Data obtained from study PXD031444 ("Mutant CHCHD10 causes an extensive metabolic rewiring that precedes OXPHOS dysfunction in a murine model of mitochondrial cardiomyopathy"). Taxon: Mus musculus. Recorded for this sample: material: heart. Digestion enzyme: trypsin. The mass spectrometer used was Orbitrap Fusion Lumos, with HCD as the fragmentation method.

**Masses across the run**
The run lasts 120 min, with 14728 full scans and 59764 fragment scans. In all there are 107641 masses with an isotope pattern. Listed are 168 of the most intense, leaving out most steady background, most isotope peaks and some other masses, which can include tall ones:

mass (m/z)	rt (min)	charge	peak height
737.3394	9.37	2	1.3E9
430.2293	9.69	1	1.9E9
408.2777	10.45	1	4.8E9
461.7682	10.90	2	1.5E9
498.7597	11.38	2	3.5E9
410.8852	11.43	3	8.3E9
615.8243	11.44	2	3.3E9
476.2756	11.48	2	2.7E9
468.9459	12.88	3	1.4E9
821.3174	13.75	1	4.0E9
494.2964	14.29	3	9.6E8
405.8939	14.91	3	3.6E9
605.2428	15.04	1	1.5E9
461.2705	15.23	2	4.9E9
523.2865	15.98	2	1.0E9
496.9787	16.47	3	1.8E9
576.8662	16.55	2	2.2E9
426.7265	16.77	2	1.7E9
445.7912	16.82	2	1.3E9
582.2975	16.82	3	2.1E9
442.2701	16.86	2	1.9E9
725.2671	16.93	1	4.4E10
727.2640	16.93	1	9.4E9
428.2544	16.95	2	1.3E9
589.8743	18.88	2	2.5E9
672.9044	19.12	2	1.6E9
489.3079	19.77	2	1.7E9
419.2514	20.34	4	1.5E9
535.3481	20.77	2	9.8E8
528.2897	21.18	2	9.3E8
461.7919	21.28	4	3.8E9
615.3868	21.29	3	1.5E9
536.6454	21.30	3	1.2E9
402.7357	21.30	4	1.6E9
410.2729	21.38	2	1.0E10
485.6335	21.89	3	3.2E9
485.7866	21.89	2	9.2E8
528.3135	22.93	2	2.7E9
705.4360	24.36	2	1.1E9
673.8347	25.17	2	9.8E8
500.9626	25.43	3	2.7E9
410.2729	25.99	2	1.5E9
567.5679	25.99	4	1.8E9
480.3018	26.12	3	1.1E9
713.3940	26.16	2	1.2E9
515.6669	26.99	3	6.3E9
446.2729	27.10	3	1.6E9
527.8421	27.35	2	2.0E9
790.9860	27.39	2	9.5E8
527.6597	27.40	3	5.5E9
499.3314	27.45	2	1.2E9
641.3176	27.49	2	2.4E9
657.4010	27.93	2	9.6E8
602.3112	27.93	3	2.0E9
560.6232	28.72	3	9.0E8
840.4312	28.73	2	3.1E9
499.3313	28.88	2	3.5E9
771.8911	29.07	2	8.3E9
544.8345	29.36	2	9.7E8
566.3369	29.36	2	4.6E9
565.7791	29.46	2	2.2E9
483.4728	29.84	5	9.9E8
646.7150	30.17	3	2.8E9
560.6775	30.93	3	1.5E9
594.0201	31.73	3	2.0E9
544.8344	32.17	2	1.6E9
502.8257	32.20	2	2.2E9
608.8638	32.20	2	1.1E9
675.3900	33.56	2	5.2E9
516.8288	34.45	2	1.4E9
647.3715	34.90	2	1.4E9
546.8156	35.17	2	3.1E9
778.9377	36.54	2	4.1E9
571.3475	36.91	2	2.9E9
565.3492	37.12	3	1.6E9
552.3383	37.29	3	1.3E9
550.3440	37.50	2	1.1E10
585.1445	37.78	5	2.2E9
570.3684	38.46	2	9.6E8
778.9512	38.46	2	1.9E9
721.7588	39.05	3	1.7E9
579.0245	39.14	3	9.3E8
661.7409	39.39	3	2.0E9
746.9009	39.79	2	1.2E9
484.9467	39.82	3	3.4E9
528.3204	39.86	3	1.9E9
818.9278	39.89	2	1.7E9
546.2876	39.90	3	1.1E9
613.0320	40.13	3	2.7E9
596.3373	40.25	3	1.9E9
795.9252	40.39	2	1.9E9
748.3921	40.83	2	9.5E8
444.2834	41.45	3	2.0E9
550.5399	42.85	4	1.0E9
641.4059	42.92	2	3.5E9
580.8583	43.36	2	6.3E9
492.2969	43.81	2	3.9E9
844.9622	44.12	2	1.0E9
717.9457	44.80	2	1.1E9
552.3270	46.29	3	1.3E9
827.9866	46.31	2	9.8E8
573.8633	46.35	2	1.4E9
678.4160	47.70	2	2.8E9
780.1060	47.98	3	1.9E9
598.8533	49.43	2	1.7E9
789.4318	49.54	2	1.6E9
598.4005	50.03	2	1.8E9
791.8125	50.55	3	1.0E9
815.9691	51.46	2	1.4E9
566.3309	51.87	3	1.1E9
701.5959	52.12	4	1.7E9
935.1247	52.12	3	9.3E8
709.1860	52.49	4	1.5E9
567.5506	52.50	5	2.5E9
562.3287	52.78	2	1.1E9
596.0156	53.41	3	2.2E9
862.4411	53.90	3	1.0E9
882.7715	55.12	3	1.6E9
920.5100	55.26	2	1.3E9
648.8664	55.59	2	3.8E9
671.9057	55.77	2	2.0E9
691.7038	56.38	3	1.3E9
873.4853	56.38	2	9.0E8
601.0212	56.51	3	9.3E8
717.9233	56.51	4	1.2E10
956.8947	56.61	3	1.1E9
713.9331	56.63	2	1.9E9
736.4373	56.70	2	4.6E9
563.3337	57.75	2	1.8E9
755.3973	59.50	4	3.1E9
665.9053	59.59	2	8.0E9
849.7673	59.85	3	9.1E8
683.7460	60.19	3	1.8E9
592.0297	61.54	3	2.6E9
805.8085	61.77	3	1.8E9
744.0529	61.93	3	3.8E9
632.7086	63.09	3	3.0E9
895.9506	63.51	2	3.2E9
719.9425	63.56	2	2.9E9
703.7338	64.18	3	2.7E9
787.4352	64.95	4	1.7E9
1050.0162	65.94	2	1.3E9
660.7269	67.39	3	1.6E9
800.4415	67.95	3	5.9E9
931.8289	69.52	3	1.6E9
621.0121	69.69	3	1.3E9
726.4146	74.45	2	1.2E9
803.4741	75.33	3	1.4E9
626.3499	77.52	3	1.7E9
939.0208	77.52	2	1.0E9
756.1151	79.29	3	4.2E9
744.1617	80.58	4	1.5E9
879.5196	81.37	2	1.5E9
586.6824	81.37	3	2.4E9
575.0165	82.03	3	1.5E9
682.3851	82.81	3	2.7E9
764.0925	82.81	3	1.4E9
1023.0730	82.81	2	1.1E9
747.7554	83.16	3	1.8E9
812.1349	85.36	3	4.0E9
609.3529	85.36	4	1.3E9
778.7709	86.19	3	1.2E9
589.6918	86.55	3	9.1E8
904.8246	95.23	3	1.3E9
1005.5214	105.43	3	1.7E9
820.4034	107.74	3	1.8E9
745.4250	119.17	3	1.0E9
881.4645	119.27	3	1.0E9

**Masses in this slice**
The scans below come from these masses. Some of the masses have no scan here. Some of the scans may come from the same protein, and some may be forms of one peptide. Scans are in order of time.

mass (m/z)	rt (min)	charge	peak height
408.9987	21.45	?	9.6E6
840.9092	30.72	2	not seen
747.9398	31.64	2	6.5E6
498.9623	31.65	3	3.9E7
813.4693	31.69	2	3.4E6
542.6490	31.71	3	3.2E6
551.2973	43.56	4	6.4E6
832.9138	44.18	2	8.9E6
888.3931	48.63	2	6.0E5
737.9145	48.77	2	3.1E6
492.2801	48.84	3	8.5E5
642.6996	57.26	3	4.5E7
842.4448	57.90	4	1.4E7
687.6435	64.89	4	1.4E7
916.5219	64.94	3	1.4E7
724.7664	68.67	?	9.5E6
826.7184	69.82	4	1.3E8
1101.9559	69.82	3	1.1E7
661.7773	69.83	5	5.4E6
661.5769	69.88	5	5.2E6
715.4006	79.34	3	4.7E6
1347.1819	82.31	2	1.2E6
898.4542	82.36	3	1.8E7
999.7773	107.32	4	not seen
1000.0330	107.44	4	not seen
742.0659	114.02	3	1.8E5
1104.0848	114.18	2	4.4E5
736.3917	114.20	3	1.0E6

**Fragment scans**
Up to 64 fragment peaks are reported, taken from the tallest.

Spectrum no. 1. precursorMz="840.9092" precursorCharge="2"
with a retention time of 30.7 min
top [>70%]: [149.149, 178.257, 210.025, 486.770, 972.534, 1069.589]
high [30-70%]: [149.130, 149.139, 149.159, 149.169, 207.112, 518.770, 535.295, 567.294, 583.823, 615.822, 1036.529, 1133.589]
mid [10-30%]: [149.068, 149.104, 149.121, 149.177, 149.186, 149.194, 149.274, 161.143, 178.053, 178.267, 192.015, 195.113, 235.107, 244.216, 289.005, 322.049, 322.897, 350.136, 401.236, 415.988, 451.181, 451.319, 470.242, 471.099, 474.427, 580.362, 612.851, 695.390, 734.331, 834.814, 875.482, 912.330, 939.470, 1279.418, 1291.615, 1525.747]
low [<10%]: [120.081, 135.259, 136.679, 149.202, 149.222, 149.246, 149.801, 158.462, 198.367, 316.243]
Assignments: 451.319 = y1+ +K[+304.2071] | 580.362 = y2+ +E | 695.390 = y3+ +D | 939.470 = y5+ +PM[+15.9949] | 1036.529 = y6+ +P | 518.770 = y6++ | 1133.589 = y7+ +P | 567.294 = y7++ | 615.822 = y8++ +P | 235.107 = b2+ +SF | 350.136 = b3+ +D | 451.181 = b4+ +T | 875.482 = y5-CH4SO+ | 972.534 = y6-CH4SO+ | 486.770 = y6-CH4SO++ | 1069.589 = y7-CH4SO+ | 535.295 = y7-CH4SO++ | 583.823 = y8-CH4SO++ | 207.112 = a2+ | 120.081 = imm(F)
Sequence: SFDTPPPPM[+15.9949]DEK[+304.2071]
P(correct): 90%
Alternative assignments: SFDTPPPP[+15.9949]MDEK[+304.2071] (5%)
Source protein: Phosphoglycerate mutase 2 (Pgam2, O70250)

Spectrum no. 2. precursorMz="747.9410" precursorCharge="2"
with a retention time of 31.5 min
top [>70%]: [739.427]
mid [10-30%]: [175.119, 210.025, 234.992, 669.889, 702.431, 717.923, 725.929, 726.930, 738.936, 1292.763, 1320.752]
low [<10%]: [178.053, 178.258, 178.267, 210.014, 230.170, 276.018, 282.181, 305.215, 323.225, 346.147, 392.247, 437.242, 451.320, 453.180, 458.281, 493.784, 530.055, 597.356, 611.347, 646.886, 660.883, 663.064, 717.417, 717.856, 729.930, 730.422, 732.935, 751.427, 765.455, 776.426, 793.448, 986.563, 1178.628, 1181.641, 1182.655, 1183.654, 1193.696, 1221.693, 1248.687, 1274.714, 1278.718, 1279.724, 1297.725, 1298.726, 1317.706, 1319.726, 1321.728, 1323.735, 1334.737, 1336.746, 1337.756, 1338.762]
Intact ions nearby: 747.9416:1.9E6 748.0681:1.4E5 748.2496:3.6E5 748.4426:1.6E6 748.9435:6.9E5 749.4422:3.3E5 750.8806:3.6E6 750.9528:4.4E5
Assignments: 175.119 = y1+ +R | 702.431 = y6+ | 458.281 = y8++ +GR | 392.247 = b1+ +[+304.2071]-S | 793.448 = b5+ | 1221.693 = b9+ | 611.347 = b9++ | 1320.752 = b10+ +V | 660.883 = b10++ | 776.426 = b5-NH3+ | 437.242 = b6-NH3++ | 986.563 = b7-NH3+ | 493.784 = b7-NH3++ | 765.455 = a5+ | 1193.696 = a9+ | 1292.763 = a10+ | 738.936 = p-H2O++ | 739.427 = p-NH3++ | 282.181 = int(PIA) | 305.215 = tag ion
Sequence: [+304.2071]-SSTGRPIAFVR
P(correct): 95%
Source protein: SRA stem-loop-interacting RNA-binding protein, mitochondrial (Slirp, Q9D8T7)

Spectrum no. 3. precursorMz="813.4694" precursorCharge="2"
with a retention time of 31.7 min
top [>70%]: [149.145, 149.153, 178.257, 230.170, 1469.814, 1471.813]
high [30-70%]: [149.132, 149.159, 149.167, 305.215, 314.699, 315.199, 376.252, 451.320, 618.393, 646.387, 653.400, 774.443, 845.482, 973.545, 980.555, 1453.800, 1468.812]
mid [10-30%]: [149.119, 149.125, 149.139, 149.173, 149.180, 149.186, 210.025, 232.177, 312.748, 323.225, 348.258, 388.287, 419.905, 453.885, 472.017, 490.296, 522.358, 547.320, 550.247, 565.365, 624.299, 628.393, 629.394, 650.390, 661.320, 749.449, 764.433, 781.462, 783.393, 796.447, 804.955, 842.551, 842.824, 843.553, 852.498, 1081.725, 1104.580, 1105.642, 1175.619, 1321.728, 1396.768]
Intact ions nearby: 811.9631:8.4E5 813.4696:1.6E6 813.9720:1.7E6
Assignments: 451.320 = y1+ +K[+304.2071] | 522.358 = y2+ +A | 653.400 = y3+ +M | 781.462 = y4+ +Q | 852.498 = y5+ +A | 980.555 = y6+ +Q | 376.252 = b1+ +[+304.2071]-A | 490.296 = b2+ +N | 547.320 = b3+ +G | 646.387 = b4+ +V | 774.443 = b5+ +Q | 845.482 = b6+ +A | 973.545 = b7+ +Q | 1104.580 = b8+ +M | 1175.619 = b9+ +A | 764.433 = y4-NH3+ | 348.258 = a1+ | 618.393 = a4+ | 804.955 = p-NH3++ | 305.215 = tag ion
Sequence: [+304.2071]-ANGVQAQMAK[+304.2071]
P(correct): 99%
Source protein: RNA-binding motif, single-stranded-interacting protein 1 (Rbms1, Q91W59) (or a close relative)

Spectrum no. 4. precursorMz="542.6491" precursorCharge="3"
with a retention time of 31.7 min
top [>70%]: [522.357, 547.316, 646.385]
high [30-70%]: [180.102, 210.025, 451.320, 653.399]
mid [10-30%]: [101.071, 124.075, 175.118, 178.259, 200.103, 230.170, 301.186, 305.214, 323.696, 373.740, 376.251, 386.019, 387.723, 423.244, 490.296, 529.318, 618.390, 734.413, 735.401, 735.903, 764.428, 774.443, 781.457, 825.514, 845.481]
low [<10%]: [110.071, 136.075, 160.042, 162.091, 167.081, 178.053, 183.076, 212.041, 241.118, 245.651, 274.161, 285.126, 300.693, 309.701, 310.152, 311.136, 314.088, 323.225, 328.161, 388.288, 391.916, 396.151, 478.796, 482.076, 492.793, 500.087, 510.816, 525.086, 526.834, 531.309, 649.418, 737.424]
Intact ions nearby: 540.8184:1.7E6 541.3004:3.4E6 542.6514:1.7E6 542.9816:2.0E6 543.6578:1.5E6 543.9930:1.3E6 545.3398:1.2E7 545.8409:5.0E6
Same neutral mass as scan 3, in a different charge state and at about the same time. Recurring here: scan 3's b3+, b4+, b5+, b6+, y1+, y2+, y3+ and y4+.
Assignments: 451.320 = y1+ +K[+304.2071] | 522.357 = y2+ +A | 653.399 = y3+ +M | 781.457 = y4+ +Q | 376.251 = b1+ +[+304.2071]-A | 490.296 = b2+ +N | 547.316 = b3+ +G | 646.385 = b4+ +V | 774.443 = b5+ +Q | 845.481 = b6+ +A | 764.428 = y4-NH3+ | 618.390 = a4+ | 200.103 = int(QA) | 328.161 = int(QAQ) | 101.071 = imm(Q) | 305.214 = tag ion
Sequence: [+304.2071]-ANGVQAQMAK[+304.2071]
P(correct): 99%
Source protein: RNA-binding motif, single-stranded-interacting protein 1 (Rbms1, Q91W59) (or a close relative)

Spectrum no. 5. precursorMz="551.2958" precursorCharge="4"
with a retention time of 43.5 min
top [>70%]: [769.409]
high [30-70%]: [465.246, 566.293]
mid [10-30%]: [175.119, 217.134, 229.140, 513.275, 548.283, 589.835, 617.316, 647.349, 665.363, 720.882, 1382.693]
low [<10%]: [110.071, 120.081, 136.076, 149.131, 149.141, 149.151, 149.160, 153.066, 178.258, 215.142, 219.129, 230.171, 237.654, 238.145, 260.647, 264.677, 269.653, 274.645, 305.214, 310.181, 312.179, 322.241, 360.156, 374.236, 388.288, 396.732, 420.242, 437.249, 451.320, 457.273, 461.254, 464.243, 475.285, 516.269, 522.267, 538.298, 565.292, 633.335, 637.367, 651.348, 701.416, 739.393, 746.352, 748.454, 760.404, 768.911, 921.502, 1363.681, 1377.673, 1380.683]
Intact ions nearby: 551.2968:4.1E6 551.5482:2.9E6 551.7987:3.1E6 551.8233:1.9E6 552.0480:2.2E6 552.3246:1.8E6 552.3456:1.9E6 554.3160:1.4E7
Assignments: 175.119 = y1+ +R | 312.179 = y2+ +H | 516.269 = y4+ +GF | 617.316 = y5+ +T | 746.352 = y6+ +E | 589.835 = y7++ +K[+304.2071] | 647.349 = y8++ +D | 720.882 = y9++ +F | 769.409 = y10++ +P | 513.275 = y10+++ | 465.246 = b1+ +[+304.2071]-C[+57.0215] | 566.293 = b2+ +T | 665.363 = b3+ +V | 760.404 = y10-H2O++ | 548.283 = b2-H2O+ | 437.249 = a1+ | 538.298 = a2+ | 637.367 = a3+ | 360.156 = int(PFD) | 921.502 = int(PFDK[+304.2071]E) | 110.071 = imm(H) | 120.081 = imm(F) | 305.214 = tag ion
Sequence: [+304.2071]-C[+57.0215]TVPFDK[+304.2071]ETGFHR
P(correct): 99%
Source protein: SRA stem-loop-interacting RNA-binding protein, mitochondrial (Slirp, Q9D8T7)

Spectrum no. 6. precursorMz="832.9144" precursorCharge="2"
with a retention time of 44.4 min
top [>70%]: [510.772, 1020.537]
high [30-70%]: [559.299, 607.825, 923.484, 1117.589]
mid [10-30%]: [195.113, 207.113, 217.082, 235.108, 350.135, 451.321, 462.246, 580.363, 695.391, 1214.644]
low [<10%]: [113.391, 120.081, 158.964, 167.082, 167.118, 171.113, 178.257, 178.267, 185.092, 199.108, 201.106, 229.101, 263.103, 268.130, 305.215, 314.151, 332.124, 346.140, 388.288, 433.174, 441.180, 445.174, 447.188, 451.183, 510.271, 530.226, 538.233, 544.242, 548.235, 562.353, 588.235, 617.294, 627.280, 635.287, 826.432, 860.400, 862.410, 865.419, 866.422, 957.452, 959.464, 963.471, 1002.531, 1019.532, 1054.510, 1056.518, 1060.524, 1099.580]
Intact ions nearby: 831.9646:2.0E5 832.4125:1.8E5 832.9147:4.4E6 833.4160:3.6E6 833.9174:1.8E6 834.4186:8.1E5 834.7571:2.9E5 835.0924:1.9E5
Relative to scan 1, the neutral mass is about 15.99 Da lighter. Recurring here: scan 1's b2+, b3+, b4+, y1+, y2+ and y3+. Moved by the same mass, divided by the ion's charge: scan 1's y5+ to 923.484, y6+ to 1020.537, y6++ to 510.772, y7+ to 1117.589, y7++ to 559.299.
Assignments: 451.321 = y1+ +K[+304.2071] | 580.363 = y2+ +E | 695.391 = y3+ +D | 826.432 = y4+ +M | 923.484 = y5+ +P | 1020.537 = y6+ +P | 510.772 = y6++ | 1117.589 = y7+ +P | 559.299 = y7++ | 1214.644 = y8+ +P | 607.825 = y8++ | 235.108 = b2+ +SF | 350.135 = b3+ +D | 451.183 = b4+ +T | 548.235 = b5+ +P | 562.353 = y2-H2O+ | 1002.531 = y6-H2O+ | 1099.580 = y7-H2O+ | 332.124 = b3-H2O+ | 433.174 = b4-H2O+ | 530.226 = b5-H2O+ | 627.280 = b6-H2O+ | 207.113 = a2+ | 167.118 = int(PP-CO) | 171.113 = int(TP-CO) | 195.113 = int(PP) | 199.108 = int(TP) | 201.106 = int(PM-CO) | 217.082 = int(DT) | 229.101 = int(PM) | 263.103 = int(FD) | 441.180 = int(PPMD) | 538.233 = int(PPPMD) | 635.287 = int(PPPPMD) | 120.081 = imm(F) | 305.215 = tag ion
Sequence: SFDTPPPPMDEK[+304.2071]
P(correct): 99%
Source protein: Phosphoglycerate mutase 2 (Pgam2, O70250)

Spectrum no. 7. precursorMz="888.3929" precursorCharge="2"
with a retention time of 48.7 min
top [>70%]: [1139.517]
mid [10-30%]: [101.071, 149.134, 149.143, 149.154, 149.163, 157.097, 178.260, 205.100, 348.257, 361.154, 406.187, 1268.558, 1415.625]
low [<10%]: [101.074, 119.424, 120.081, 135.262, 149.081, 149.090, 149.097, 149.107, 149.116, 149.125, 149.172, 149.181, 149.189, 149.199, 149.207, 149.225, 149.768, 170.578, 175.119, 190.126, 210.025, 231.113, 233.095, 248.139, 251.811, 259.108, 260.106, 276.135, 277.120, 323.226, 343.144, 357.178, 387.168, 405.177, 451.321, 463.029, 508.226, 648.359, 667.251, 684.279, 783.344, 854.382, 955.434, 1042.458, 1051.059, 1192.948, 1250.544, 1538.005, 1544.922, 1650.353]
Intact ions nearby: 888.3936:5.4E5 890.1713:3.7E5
Assignments: 175.119 = y1+ +R | 406.187 = y3+ +AC[+57.0215] | 684.279 = y5+ +YD | 783.344 = y6+ +V | 854.382 = y7+ +A | 955.434 = y8+ +T | 1042.458 = y9+ +S | 1139.517 = y10+ +P | 1268.558 = y11+ +E | 1415.625 = y12+ +F | 233.095 = b2+ +TM | 361.154 = b3+ +Q | 508.226 = b4+ +F | 667.251 = y5-NH3+ | 1250.544 = y11-H2O+ | 343.144 = b3-H2O+ | 205.100 = a2+ | 248.139 = int(QF-CO) | 259.108 = int(FE-H2O) | 260.106 = int(MQ) | 276.135 = int(QF) | 277.120 = int(FE) | 357.178 = int(PSTA) | 387.168 = int(QFE-H2O) | 405.177 = int(QFE) | 101.071 = imm(Q) | 120.081 = imm(F)
Sequence: TMQFEPSTAVYDAC[+57.0215]R
P(correct): 99%
Source protein: Talin-2 (Tln2, Q71LX4)

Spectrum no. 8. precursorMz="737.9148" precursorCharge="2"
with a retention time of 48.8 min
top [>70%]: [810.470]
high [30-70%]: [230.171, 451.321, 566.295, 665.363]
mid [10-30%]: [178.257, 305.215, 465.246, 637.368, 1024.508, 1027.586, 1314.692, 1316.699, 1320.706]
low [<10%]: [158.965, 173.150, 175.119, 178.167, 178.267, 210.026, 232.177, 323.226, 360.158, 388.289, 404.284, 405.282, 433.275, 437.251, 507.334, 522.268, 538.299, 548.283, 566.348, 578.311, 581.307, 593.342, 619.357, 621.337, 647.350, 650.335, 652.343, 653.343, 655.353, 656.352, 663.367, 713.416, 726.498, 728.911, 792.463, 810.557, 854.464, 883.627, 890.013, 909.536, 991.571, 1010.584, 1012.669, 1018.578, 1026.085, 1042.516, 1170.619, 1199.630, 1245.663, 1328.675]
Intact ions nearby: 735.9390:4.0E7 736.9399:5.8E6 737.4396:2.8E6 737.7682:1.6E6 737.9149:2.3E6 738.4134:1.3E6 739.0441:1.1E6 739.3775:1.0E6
Compared with scan 5, the neutral mass is about 727.34 Da lighter. Shared peaks include scan 5's b1+, b2+ and b3+.
Assignments: 451.321 = y1+ +K[+304.2071] | 566.348 = y2+ +D | 713.416 = y3+ +F | 810.470 = y4+ +P | 909.536 = y5+ +V | 1010.584 = y6+ +T | 465.246 = b1+ +[+304.2071]-C[+57.0215] | 566.295 = b2+ +T | 665.363 = b3+ +V | 1024.508 = b6+ +PFD | 792.463 = y4-H2O+ | 548.283 = b2-H2O+ | 647.350 = b3-H2O+ | 437.251 = a1+ | 538.299 = a2+ | 637.368 = a3+ | 728.911 = p-H2O++ | 360.158 = int(PFD) | 305.215 = tag ion
Sequence: [+304.2071]-C[+57.0215]TVPFDK[+304.2071]
P(correct): 99%
Source protein: SRA stem-loop-interacting RNA-binding protein, mitochondrial (Slirp, Q9D8T7)

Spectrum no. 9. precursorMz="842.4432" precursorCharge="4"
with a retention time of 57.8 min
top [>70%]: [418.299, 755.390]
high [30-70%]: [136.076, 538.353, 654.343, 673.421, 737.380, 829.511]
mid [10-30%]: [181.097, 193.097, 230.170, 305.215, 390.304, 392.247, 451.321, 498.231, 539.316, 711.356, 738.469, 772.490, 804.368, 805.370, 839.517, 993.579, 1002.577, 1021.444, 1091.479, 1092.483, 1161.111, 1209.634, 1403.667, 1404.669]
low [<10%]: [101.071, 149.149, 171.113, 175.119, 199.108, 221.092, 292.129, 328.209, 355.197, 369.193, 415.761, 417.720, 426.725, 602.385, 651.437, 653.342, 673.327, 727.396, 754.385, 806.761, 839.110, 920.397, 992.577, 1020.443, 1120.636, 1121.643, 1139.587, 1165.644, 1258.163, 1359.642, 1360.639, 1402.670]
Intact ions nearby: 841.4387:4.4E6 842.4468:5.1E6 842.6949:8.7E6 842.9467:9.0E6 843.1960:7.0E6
Assignments: 451.321 = y1+ +K[+304.2071] | 538.353 = y2+ +S | 651.437 = y3+ +I | 738.469 = y4+ +S | 839.517 = y5+ +T | 1002.577 = y6+ +Y | 1165.644 = y7+ +Y | 1161.111 = y14++ | 1209.634 = y15++ +P | 806.761 = y15+++ | 1258.163 = y16++ +P | 839.110 = y16+++ | 392.247 = b1+ +[+304.2071]-S | 539.316 = b2+ +F | 654.343 = b3+ +D | 755.390 = b4+ +T | 737.380 = b4-H2O+ | 727.396 = a4+ | 171.113 = int(TP-CO) | 181.097 = int(TP-H2O) | 199.108 = int(TP) | 136.076 = imm(Y) | 305.215 = tag ion
Sequence: [+304.2071]-SFDTPPPPMDEK[+304.2071]HNYYTSISK[+304.2071]
P(correct): 99%
Source protein: Phosphoglycerate mutase 2 (Pgam2, O70250)

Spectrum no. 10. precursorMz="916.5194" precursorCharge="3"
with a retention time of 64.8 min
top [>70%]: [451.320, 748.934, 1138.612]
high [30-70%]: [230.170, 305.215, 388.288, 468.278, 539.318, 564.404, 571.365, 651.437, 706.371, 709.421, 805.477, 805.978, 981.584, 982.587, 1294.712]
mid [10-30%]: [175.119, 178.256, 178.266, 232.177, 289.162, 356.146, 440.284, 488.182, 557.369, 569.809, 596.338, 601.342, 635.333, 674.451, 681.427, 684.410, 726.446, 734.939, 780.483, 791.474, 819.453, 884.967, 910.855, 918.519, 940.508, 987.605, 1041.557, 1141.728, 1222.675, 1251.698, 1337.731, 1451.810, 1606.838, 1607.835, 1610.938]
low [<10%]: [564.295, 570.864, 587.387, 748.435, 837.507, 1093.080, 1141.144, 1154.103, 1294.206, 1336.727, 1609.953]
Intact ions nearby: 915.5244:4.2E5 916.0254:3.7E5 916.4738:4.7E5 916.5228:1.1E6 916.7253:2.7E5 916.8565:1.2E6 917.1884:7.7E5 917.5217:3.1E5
Assignments: 451.320 = y1+ +K[+304.2071] | 564.404 = y2+ +L | 651.437 = y3+ +S | 780.483 = y4+ +E | 940.508 = y5+ +C[+57.0215] | 1041.557 = y6+ +T | 1138.612 = y7+ +P | 569.809 = y7++ | 1251.698 = y8+ +L | 1606.838 = y11+ +PEE | 468.278 = b1+ +[+304.2071]-Y | 539.318 = b2+ +A | 596.338 = b3+ +G | 709.421 = b4+ +L | 1141.728 = b5+ +K[+304.2071] | 571.365 = b5++ | 684.410 = b7++ +PE | 748.934 = b8++ +E | 1609.953 = b9+ +L | 805.477 = b9++ | 440.284 = a1+ | 681.427 = a4+ | 910.855 = p-NH3+++ | 356.146 = int(PEE) | 488.182 = int(PTC[+57.0215]E) | 674.451 = int(AGLK[+304.2071]) | 305.215 = tag ion | 805.978 = b9++ M+1 | 1607.835 = y11+ M+1
Sequence: [+304.2071]-YAGLK[+304.2071]PEELPTC[+57.0215]ESLK[+304.2071]
P(correct): 99%
Source protein: Phosphoglycerate mutase 2 (Pgam2, O70250)

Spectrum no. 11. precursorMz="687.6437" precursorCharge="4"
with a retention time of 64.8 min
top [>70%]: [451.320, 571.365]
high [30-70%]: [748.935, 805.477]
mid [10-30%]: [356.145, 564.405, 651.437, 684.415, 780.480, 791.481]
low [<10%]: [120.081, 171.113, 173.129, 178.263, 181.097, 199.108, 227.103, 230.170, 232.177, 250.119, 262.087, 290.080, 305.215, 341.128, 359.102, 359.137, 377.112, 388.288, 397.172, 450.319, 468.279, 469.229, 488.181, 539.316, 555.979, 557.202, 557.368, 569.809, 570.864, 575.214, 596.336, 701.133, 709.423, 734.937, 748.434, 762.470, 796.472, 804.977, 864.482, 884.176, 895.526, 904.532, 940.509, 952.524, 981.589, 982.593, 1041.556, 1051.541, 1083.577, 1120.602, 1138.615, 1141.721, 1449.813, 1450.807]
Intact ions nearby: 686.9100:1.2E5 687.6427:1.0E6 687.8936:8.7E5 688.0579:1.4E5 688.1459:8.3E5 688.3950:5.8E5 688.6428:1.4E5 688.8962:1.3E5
The same neutral mass as scan 10, at another charge and at about the same time. Recurring here: scan 10's y1+, y2+, y3+, y4+, y5+, y6+, y7+ and y7++.
Assignments: 451.320 = y1+ +K[+304.2071] | 564.405 = y2+ +L | 651.437 = y3+ +S | 780.480 = y4+ +E | 940.509 = y5+ +C[+57.0215] | 1041.556 = y6+ +T | 1138.615 = y7+ +P | 569.809 = y7++ | 468.279 = b1+ +[+304.2071]-Y | 539.316 = b2+ +A | 596.336 = b3+ +G | 709.423 = b4+ +L | 1141.721 = b5+ +K[+304.2071] | 571.365 = b5++ | 684.415 = b7++ +PE | 748.935 = b8++ +E | 805.477 = b9++ +L | 904.532 = b11++ +PT | 762.470 = y4-H2O+ | 1120.602 = y7-H2O+ | 796.472 = b9-H2O++ | 895.526 = b11-H2O++ | 1083.577 = b14-H2O++ | 171.113 = int(GL) | 181.097 = int(PT-H2O) | 199.108 = int(PT) | 227.103 = int(PE) | 262.087 = int(TC[+57.0215]) | 290.080 = int(C[+57.0215]E) | 341.128 = int(PTC[+57.0215]-H2O) | 356.145 = int(PEE) | 359.102 = int(C[+57.0215]ES-H2O) | 359.137 = int(PTC[+57.0215]) | 377.112 = int(C[+57.0215]ES) | 469.229 = int(PEEL) | 488.181 = int(PTC[+57.0215]E) | 575.214 = int(PTC[+57.0215]ES) | 305.215 = tag ion
Sequence: [+304.2071]-YAGLK[+304.2071]PEELPTC[+57.0215]ESLK[+304.2071]
P(correct): 99%
Source protein: Phosphoglycerate mutase 2 (Pgam2, O70250)

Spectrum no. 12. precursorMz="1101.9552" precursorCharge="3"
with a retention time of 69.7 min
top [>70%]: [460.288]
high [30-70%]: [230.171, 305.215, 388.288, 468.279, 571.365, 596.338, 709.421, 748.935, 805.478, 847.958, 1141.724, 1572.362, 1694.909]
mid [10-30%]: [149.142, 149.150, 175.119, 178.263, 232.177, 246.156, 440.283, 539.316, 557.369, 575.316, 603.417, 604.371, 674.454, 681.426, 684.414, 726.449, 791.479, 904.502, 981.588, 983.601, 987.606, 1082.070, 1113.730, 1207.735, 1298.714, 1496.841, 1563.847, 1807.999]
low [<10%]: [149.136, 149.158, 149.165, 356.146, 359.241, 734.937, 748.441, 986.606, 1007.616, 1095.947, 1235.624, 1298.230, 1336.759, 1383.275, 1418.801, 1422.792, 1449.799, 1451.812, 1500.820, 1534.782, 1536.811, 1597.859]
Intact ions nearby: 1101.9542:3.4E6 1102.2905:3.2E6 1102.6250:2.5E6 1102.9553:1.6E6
Against scan 11, the neutral mass is about 556.30 Da heavier. Recurring here: that scan's b2+, b3+, b4+, b5+, b5++, b7++, b8++ and b9++. Shifted by that mass, divided by the ion's charge: that scan's y1+ to 1007.616 (y6+ here), y3+ to 1207.735 (y8+ here), y6+ to 1597.859 (y11+ here), y7+ to 1694.909 (y12+ here), y7++ to 847.958 (y12++ here).
Assignments: 175.119 = y1+ +R | 246.156 = y2+ +A | 359.241 = y3+ +I | 460.288 = y4+ +T | 575.316 = y5+ +D | 1007.616 = y6+ +K[+304.2071] | 1207.735 = y8+ +SL | 604.371 = y8++ | 1597.859 = y11+ +TC[+57.0215]E | 1694.909 = y12+ +P | 847.958 = y12++ | 1807.999 = y13+ +L | 904.502 = y13++ | 1082.070 = y16++ +PEE | 1298.230 = y17++ +K[+304.2071] | 1383.275 = y19++ +GL | 1418.801 = y20++ +A | 468.279 = b1+ +[+304.2071]-Y | 539.316 = b2+ +A | 596.338 = b3+ +G | 709.421 = b4+ +L | 1141.724 = b5+ +K[+304.2071] | 571.365 = b5++ | 684.414 = b7++ +PE | 748.935 = b8++ +E | 805.478 = b9++ +L | 1422.792 = b17++ | 440.283 = a1+ | 681.426 = a4+ | 1113.730 = a5+ | 1095.947 = p-H2O+++ | 356.146 = int(PEE) | 603.417 = int(GLK[+304.2071]) | 674.454 = int(AGLK[+304.2071]) | 305.215 = tag ion
Sequence: [+304.2071]-YAGLK[+304.2071]PEELPTC[+57.0215]ESLK[+304.2071]DTIAR
P(correct): 99%
Source protein: Phosphoglycerate mutase 2 (Pgam2, O70250)

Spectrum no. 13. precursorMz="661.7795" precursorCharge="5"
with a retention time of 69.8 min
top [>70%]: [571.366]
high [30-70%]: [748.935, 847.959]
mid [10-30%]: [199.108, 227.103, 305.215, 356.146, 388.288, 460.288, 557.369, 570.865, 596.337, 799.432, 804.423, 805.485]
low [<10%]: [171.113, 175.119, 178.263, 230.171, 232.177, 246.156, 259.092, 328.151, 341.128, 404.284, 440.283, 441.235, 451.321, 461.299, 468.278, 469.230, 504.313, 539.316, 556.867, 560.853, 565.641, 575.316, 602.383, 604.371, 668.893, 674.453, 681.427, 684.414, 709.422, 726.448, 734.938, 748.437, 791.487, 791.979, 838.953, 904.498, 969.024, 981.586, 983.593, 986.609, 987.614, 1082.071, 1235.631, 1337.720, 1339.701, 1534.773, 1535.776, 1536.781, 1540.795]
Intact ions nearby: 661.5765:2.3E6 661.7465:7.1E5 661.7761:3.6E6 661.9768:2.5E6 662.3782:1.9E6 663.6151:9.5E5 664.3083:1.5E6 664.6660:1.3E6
Assignments: 175.119 = y1+ +R | 246.156 = y2+ +A | 460.288 = y4+ +TI | 575.316 = y5+ +D | 504.313 = y6++ +K[+304.2071] | 560.853 = y7++ +L | 604.371 = y8++ +S | 668.893 = y9++ +E | 799.432 = y11++ +TC[+57.0215] | 847.959 = y12++ +P | 565.641 = y12+++ | 904.498 = y13++ +L | 969.024 = y14++ +E | 1082.071 = y16++ +PE | 468.278 = b1+ +[+304.2071]-Y | 539.316 = b2+ +A | 596.337 = b3+ +G | 709.422 = b4+ +L | 571.366 = b5++ +K[+304.2071] | 684.414 = b7++ +PE | 748.935 = b8++ +E | 805.485 = b9++ +L | 838.953 = y12-H2O++ | 440.283 = a1+ | 681.427 = a4+ | 171.113 = int(GL) | 199.108 = int(PT) | 227.103 = int(PE) | 259.092 = int(EE) | 356.146 = int(PEE) | 441.235 = int(ELPT) | 469.230 = int(PEEL) | 674.453 = int(AGLK[+304.2071]) | 305.215 = tag ion
Sequence: [+304.2071]-YAGLK[+304.2071]PEELPTC[+57.0215]ESLK[+304.2071]DTIAR selected as M+1
P(correct): 99%
Source protein: Phosphoglycerate mutase 2 (Pgam2, O70250)

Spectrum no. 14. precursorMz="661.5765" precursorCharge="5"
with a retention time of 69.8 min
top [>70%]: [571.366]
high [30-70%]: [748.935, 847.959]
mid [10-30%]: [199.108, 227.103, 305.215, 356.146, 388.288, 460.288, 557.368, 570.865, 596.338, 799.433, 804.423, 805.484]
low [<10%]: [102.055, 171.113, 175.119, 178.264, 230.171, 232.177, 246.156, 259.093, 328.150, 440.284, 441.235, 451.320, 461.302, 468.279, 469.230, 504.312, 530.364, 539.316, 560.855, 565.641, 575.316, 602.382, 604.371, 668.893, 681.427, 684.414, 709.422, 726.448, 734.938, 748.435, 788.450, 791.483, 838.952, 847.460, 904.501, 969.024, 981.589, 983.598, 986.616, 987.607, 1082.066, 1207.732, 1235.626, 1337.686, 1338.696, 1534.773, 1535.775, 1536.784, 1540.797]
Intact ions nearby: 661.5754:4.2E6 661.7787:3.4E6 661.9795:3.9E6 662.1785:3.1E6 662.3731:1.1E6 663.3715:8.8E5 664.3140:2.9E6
Same neutral mass as scan 12, at another charge and at about the same time. Shared peaks include that scan's y2+, y4+, y5+, y8+, y8++, y12++, y13++ and y16++.
Assignments: 175.119 = y1+ +R | 246.156 = y2+ +A | 460.288 = y4+ +TI | 575.316 = y5+ +D | 504.312 = y6++ +K[+304.2071] | 560.855 = y7++ +L | 1207.732 = y8+ +S | 604.371 = y8++ | 668.893 = y9++ +E | 799.433 = y11++ +TC[+57.0215] | 847.959 = y12++ +P | 565.641 = y12+++ | 904.501 = y13++ +L | 969.024 = y14++ +E | 1082.066 = y16++ +PE | 468.279 = b1+ +[+304.2071]-Y | 539.316 = b2+ +A | 596.338 = b3+ +G | 709.422 = b4+ +L | 571.366 = b5++ +K[+304.2071] | 684.414 = b7++ +PE | 748.935 = b8++ +E | 805.484 = b9++ +L | 838.952 = y12-H2O++ | 440.284 = a1+ | 681.427 = a4+ | 171.113 = int(GL) | 199.108 = int(PT) | 227.103 = int(PE) | 259.093 = int(EE) | 356.146 = int(PEE) | 441.235 = int(ELPT) | 469.230 = int(PEEL) | 530.364 = int(K[+304.2071]P) | 788.450 = int(K[+304.2071]PEE) | 102.055 = imm(E) | 305.215 = tag ion
Sequence: [+304.2071]-YAGLK[+304.2071]PEELPTC[+57.0215]ESLK[+304.2071]DTIAR
P(correct): 99%
Source protein: Phosphoglycerate mutase 2 (Pgam2, O70250)

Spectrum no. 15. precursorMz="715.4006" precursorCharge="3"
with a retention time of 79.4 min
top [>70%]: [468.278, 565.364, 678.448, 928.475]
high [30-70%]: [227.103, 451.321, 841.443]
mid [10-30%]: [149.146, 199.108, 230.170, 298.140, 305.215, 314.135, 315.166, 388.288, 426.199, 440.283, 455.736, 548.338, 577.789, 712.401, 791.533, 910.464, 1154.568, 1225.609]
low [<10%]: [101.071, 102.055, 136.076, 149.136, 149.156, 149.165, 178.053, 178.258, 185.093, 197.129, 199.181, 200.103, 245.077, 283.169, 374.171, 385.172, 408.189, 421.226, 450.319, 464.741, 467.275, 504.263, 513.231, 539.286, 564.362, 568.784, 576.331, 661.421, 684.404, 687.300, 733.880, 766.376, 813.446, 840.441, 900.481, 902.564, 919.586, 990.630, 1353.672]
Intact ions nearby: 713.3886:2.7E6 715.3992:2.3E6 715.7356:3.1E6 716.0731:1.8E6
Assignments: 451.321 = y1+ +K[+304.2071] | 565.364 = y2+ +N | 678.448 = y3+ +L | 791.533 = y4+ +L | 919.586 = y5+ +Q | 990.630 = y6+ +A | 468.278 = b1+ +[+304.2071]-Y | 712.401 = b3+ +PF | 841.443 = b4+ +E | 928.475 = b5+ +S | 1154.568 = b7+ +PE | 1225.609 = b8+ +A | 1353.672 = b9+ +Q | 548.338 = y2-NH3+ | 661.421 = y3-NH3+ | 902.564 = y5-NH3+ | 910.464 = b5-H2O+ | 440.283 = a1+ | 684.404 = a3+ | 813.446 = a4+ | 900.481 = a5+ | 185.093 = int(SP) | 199.108 = int(PE-CO) | 200.103 = int(AQ) | 227.103 = int(PE) | 298.140 = int(PEA) | 314.135 = int(ESP) | 374.171 = int(PFE) | 385.172 = int(SPEA) | 426.199 = int(PEAQ) | 539.286 = int(PEAQL) | 687.300 = int(PFESPE) | 101.071 = imm(Q) | 102.055 = imm(E) | 136.076 = imm(Y) | 305.215 = tag ion
Sequence: [+304.2071]-YPFESPEAQLLNK[+304.2071]
P(correct): 99%
Source protein: Ribonucleoside-diphosphate reductase large subunit (Rrm1, P07742)

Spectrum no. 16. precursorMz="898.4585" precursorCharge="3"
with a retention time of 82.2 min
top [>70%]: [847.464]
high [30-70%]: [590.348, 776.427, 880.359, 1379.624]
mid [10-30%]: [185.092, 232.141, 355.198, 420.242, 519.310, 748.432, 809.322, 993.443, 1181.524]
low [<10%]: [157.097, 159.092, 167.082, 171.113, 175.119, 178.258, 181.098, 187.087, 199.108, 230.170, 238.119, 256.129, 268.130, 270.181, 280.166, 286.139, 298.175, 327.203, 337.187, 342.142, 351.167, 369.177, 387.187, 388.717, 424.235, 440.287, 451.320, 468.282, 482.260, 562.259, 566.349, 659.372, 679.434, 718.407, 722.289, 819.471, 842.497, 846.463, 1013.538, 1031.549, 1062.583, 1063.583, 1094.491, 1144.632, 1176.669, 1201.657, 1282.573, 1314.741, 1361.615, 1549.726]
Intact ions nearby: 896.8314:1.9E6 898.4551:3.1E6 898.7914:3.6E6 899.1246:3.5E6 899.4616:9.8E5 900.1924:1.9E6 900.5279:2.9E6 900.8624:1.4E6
Assignments: 175.119 = y1+ +R | 232.141 = y2+ +G | 238.119 = y4++ +QD | 562.259 = y5+ +S | 722.289 = y6+ +C[+57.0215] | 809.322 = y7+ +S | 880.359 = y8+ +A | 993.443 = y9+ +I | 1094.491 = y10+ +T | 1181.524 = y11+ +S | 1282.573 = y12+ +T | 1379.624 = y13+ +P | 1549.726 = y15+ +GL | 420.242 = b1+ +[+304.2071]-D | 519.310 = b2+ +V | 590.348 = b3+ +A | 776.427 = b4+ +W | 847.464 = b5+ +A | 1031.549 = b7+ +PS | 1144.632 = b8+ +I | 1201.657 = b9+ +G | 1314.741 = b10+ +L | 1361.615 = y13-H2O+ | 1013.538 = b7-H2O+ | 748.432 = a4+ | 819.471 = a5+ | 157.097 = int(PS-CO) | 167.082 = int(PS-H2O) | 171.113 = int(VA) | 181.098 = int(PT-H2O) | 185.092 = int(PS) | 199.108 = int(PT) | 256.129 = int(APS) | 268.130 = int(PTS-H2O) | 280.166 = int(PSI-H2O) | 286.139 = int(PTS) | 298.175 = int(PSI) | 355.198 = int(PSIG) | 387.187 = int(PTST) | 468.282 = int(PSIGL) | 159.092 = imm(W)
Sequence: [+304.2071]-DVAWAPSIGLPTSTIASC[+57.0215]SQDGR
P(correct): 99%
Source protein: Protein SEC13 homolog (Sec13, Q9D1M0)

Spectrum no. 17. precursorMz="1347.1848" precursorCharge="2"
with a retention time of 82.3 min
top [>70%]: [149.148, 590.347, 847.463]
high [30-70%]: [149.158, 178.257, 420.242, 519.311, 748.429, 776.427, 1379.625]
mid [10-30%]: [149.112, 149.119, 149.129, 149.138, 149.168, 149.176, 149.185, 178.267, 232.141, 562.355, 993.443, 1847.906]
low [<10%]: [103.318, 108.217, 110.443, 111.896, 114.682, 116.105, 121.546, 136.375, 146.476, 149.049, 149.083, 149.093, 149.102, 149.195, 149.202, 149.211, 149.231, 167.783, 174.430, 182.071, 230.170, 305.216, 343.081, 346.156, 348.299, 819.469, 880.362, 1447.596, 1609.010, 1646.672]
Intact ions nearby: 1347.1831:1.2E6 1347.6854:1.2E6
Same neutral mass as scan 16, at another charge and at about the same time. The peaks in common include that scan's b2+, b3+, b4+, b5+, y2+, y8+, y9+ and y13+.
Assignments: 232.141 = y2+ +GR | 880.362 = y8+ | 993.443 = y9+ +I | 1379.625 = y13+ | 420.242 = b1+ +[+304.2071]-D | 519.311 = b2+ +V | 590.347 = b3+ +A | 776.427 = b4+ +W | 847.463 = b5+ +A | 562.355 = a3+ | 748.429 = a4+ | 819.469 = a5+ | 305.216 = tag ion
Sequence: [+304.2071]-DVAWAPSIGLPTSTIASC[+57.0215]SQDGR
P(correct): 90%
Source protein: Protein SEC13 homolog (Sec13, Q9D1M0)

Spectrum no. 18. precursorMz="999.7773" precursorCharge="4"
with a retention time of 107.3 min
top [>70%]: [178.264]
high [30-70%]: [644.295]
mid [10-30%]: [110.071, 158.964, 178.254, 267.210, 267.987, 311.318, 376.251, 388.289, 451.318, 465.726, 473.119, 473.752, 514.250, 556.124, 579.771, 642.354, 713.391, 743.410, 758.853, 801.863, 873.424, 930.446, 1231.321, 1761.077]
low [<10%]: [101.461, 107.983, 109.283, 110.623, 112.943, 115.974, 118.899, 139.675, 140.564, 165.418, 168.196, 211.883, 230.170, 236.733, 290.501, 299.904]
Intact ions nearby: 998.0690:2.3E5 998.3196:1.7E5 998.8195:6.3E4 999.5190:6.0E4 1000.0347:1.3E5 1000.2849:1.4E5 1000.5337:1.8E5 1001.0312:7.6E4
Assignments: 451.318 = y1+ +K[+304.2071] | 376.251 = b1+ +[+304.2071]-A | 642.354 = b3+ +HE | 713.391 = b4+ +A | 873.424 = b5+ +C[+57.0215] | 930.446 = b6+ +G | 465.726 = b6++ | 514.250 = b7++ +P | 579.771 = b8++ +M | 644.295 = b9++ +E | 801.863 = b12++ +IDS | 110.071 = imm(H)
Sequence: [+304.2071]-AHEAC[+57.0215]GPMEIDSALNTVQTLK[+304.2071]NELQDAK[+304.2071]
P(correct): 90%
Source protein: Talin-2 (Tln2, Q71LX4)

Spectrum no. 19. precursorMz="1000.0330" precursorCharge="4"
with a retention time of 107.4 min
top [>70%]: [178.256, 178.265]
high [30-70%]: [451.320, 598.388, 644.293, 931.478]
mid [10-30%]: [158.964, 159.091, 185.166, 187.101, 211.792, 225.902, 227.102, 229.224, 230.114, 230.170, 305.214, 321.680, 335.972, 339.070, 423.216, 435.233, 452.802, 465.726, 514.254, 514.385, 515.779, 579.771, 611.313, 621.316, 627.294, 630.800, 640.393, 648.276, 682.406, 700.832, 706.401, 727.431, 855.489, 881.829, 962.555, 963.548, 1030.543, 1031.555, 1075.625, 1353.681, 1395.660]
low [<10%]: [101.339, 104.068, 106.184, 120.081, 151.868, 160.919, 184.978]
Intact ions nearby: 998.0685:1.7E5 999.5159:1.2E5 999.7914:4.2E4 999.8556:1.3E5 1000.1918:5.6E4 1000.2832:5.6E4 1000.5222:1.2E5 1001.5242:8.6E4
Assignments: 451.320 = y1+ +K[+304.2071] | 321.680 = b3++ +[+304.2071]-AHE | 465.726 = b6++ +AC[+57.0215]G | 514.254 = b7++ +P | 579.771 = b8++ +M | 644.293 = b9++ +E | 700.832 = b10++ +I | 305.214 = tag ion
Sequence: [+304.2071]-AHEAC[+57.0215]GPMEIDSALNTVQTLK[+304.2071]NELQDAK[+304.2071] selected as M+1
P(correct): 80%
Source protein: Talin-2 (Tln2, Q71LX4), if the peptide is right

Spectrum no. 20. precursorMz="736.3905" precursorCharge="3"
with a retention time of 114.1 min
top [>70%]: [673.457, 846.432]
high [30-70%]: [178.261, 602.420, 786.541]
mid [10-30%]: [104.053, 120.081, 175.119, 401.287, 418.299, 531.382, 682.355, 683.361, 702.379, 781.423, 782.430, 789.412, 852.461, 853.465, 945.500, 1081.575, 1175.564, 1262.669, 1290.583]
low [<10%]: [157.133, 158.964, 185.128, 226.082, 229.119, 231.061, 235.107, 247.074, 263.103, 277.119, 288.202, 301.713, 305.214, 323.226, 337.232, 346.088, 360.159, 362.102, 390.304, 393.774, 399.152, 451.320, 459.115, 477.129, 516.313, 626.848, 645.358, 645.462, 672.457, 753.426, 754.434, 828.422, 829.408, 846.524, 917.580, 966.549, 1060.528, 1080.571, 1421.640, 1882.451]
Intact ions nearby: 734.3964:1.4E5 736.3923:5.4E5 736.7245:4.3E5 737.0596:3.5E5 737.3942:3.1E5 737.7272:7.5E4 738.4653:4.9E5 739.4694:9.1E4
Assignments: 175.119 = y1+ +R | 288.202 = y2+ +L | 401.287 = y3+ +L | 516.313 = y4+ +D | 645.358 = y5+ +E | 702.379 = y6+ +G | 789.412 = y7+ +S | 846.432 = y8+ +G | 945.500 = y9+ +V | 1060.528 = y10+ +D | 1175.564 = y11+ +D | 1290.583 = y12+ +D | 418.299 = b1+ +[+304.2071]-L | 531.382 = b2+ +L | 602.420 = b3+ +A | 673.457 = b4+ +A | 786.541 = b5+ +L | 917.580 = b6+ +M | 1262.669 = b9+ +DDD | 828.422 = y8-H2O+ | 829.408 = y8-NH3+ | 390.304 = a1+ | 645.462 = a4+ | 157.133 = int(LA-CO) | 185.128 = int(LA) | 229.119 = int(DL) | 231.061 = int(DD) | 247.074 = int(MD) | 346.088 = int(DDD) | 360.159 = int(LMD) | 362.102 = int(MDD) | 477.129 = int(MDDD) | 104.053 = imm(M) | 305.214 = tag ion
Sequence: [+304.2071]-LLAALMDDDVGSGEDLLR
P(correct): 99%
Source protein: Talin-2 (Tln2, Q71LX4)

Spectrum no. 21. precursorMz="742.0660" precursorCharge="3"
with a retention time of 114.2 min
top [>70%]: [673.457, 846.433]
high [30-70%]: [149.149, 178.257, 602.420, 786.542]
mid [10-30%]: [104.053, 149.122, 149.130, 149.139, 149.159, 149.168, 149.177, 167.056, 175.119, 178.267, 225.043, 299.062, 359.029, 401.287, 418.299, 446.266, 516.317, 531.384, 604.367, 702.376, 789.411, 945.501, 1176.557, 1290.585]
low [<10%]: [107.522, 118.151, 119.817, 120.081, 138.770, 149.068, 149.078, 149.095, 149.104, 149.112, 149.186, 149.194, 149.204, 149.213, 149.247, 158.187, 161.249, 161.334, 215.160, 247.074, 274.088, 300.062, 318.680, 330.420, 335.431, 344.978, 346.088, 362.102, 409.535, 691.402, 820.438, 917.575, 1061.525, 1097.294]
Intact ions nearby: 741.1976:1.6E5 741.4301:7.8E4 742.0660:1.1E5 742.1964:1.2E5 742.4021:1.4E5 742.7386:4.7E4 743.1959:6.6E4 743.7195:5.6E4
Assignments: 175.119 = y1+ +R | 401.287 = y3+ +LL | 516.317 = y4+ +D | 702.376 = y6+ +GE | 789.411 = y7+ +S | 846.433 = y8+ +G | 945.501 = y9+ +V | 1290.585 = y12+ +DDD | 418.299 = b1+ +[+304.2071]-L | 531.384 = b2+ +L | 602.420 = b3+ +A | 673.457 = b4+ +A | 786.542 = b5+ +L | 346.088 = int(DDD) | 104.053 = imm(M)
Sequence: [+304.2071]-LLAALM[+15.9949]DDDVGSGEDLLR selected as M+1
P(correct): 90%
Source protein: Talin-2 (Tln2, Q71LX4)

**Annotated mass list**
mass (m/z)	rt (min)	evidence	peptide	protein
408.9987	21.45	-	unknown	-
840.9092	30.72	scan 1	SFDTPPPPM[+15.9949]DEK[+304.2071] (site uncertain)	Pgam2
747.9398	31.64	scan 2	[+304.2071]-SSTGRPIAFVR	Slirp
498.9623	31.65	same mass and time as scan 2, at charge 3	[+304.2071]-SSTGRPIAFVR	Slirp
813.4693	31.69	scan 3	[+304.2071]-ANGVQAQMAK[+304.2071]	Rbms1 (or a close relative)
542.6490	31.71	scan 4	[+304.2071]-ANGVQAQMAK[+304.2071]	Rbms1 (or a close relative)
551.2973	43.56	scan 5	[+304.2071]-C[+57.0215]TVPFDK[+304.2071]ETGFHR	Slirp
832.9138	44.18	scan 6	SFDTPPPPMDEK[+304.2071]	Pgam2
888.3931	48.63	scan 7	TMQFEPSTAVYDAC[+57.0215]R	Tln2
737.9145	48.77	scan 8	[+304.2071]-C[+57.0215]TVPFDK[+304.2071]	Slirp
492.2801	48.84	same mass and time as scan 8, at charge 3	[+304.2071]-C[+57.0215]TVPFDK[+304.2071]	Slirp
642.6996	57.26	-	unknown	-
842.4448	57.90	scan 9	[+304.2071]-SFDTPPPPMDEK[+304.2071]HNYYTSISK[+304.2071]	Pgam2
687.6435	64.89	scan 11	[+304.2071]-YAGLK[+304.2071]PEELPTC[+57.0215]ESLK[+304.2071]	Pgam2
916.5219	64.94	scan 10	[+304.2071]-YAGLK[+304.2071]PEELPTC[+57.0215]ESLK[+304.2071]	Pgam2
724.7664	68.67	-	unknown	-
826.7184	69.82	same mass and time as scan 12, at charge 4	[+304.2071]-YAGLK[+304.2071]PEELPTC[+57.0215]ESLK[+304.2071]DTIAR	Pgam2
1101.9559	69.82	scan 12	[+304.2071]-YAGLK[+304.2071]PEELPTC[+57.0215]ESLK[+304.2071]DTIAR	Pgam2
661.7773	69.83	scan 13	[+304.2071]-YAGLK[+304.2071]PEELPTC[+57.0215]ESLK[+304.2071]DTIAR selected as M+1	Pgam2
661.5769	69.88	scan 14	[+304.2071]-YAGLK[+304.2071]PEELPTC[+57.0215]ESLK[+304.2071]DTIAR	Pgam2
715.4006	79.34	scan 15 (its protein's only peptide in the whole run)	[+304.2071]-YPFESPEAQLLNK[+304.2071]	Rrm1 (rests on one peptide)
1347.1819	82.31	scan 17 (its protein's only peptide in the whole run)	[+304.2071]-DVAWAPSIGLPTSTIASC[+57.0215]SQDGR	Sec13 (rests on one peptide)
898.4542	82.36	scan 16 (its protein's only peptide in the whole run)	[+304.2071]-DVAWAPSIGLPTSTIASC[+57.0215]SQDGR	Sec13 (rests on one peptide)
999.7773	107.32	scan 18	[+304.2071]-AHEAC[+57.0215]GPMEIDSALNTVQTLK[+304.2071]NELQDAK[+304.2071]	Tln2
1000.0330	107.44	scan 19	[+304.2071]-AHEAC[+57.0215]GPMEIDSALNTVQTLK[+304.2071]NELQDAK[+304.2071] selected as M+1 (uncertain)	Tln2, if the peptide is right
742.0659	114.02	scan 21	[+304.2071]-LLAALM[+15.9949]DDDVGSGEDLLR selected as M+1	Tln2
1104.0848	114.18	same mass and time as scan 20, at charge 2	[+304.2071]-LLAALMDDDVGSGEDLLR	Tln2
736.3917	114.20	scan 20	[+304.2071]-LLAALMDDDVGSGEDLLR	Tln2

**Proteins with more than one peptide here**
- Scans 1, 6, 9, 10, 11, 12, 13 and 14: 4 peptides of Phosphoglycerate mutase 2 (Pgam2, O70250). These scans cover residues 118-138 and 142-162 of its 253 residues.
- Scans 2, 5 and 8: 3 peptides of SRA stem-loop-interacting RNA-binding protein, mitochondrial (Slirp, Q9D8T7). These scans cover residues 14-24 and 48-60 of its 112 residues.
- Scans 7, 18, 20 and 21: 3 peptides of Talin-2 (Tln2, Q71LX4). These scans cover residues 18-32, 597-614 and 1044-1071 of its 2375 residues. Scan 19 may belong here too.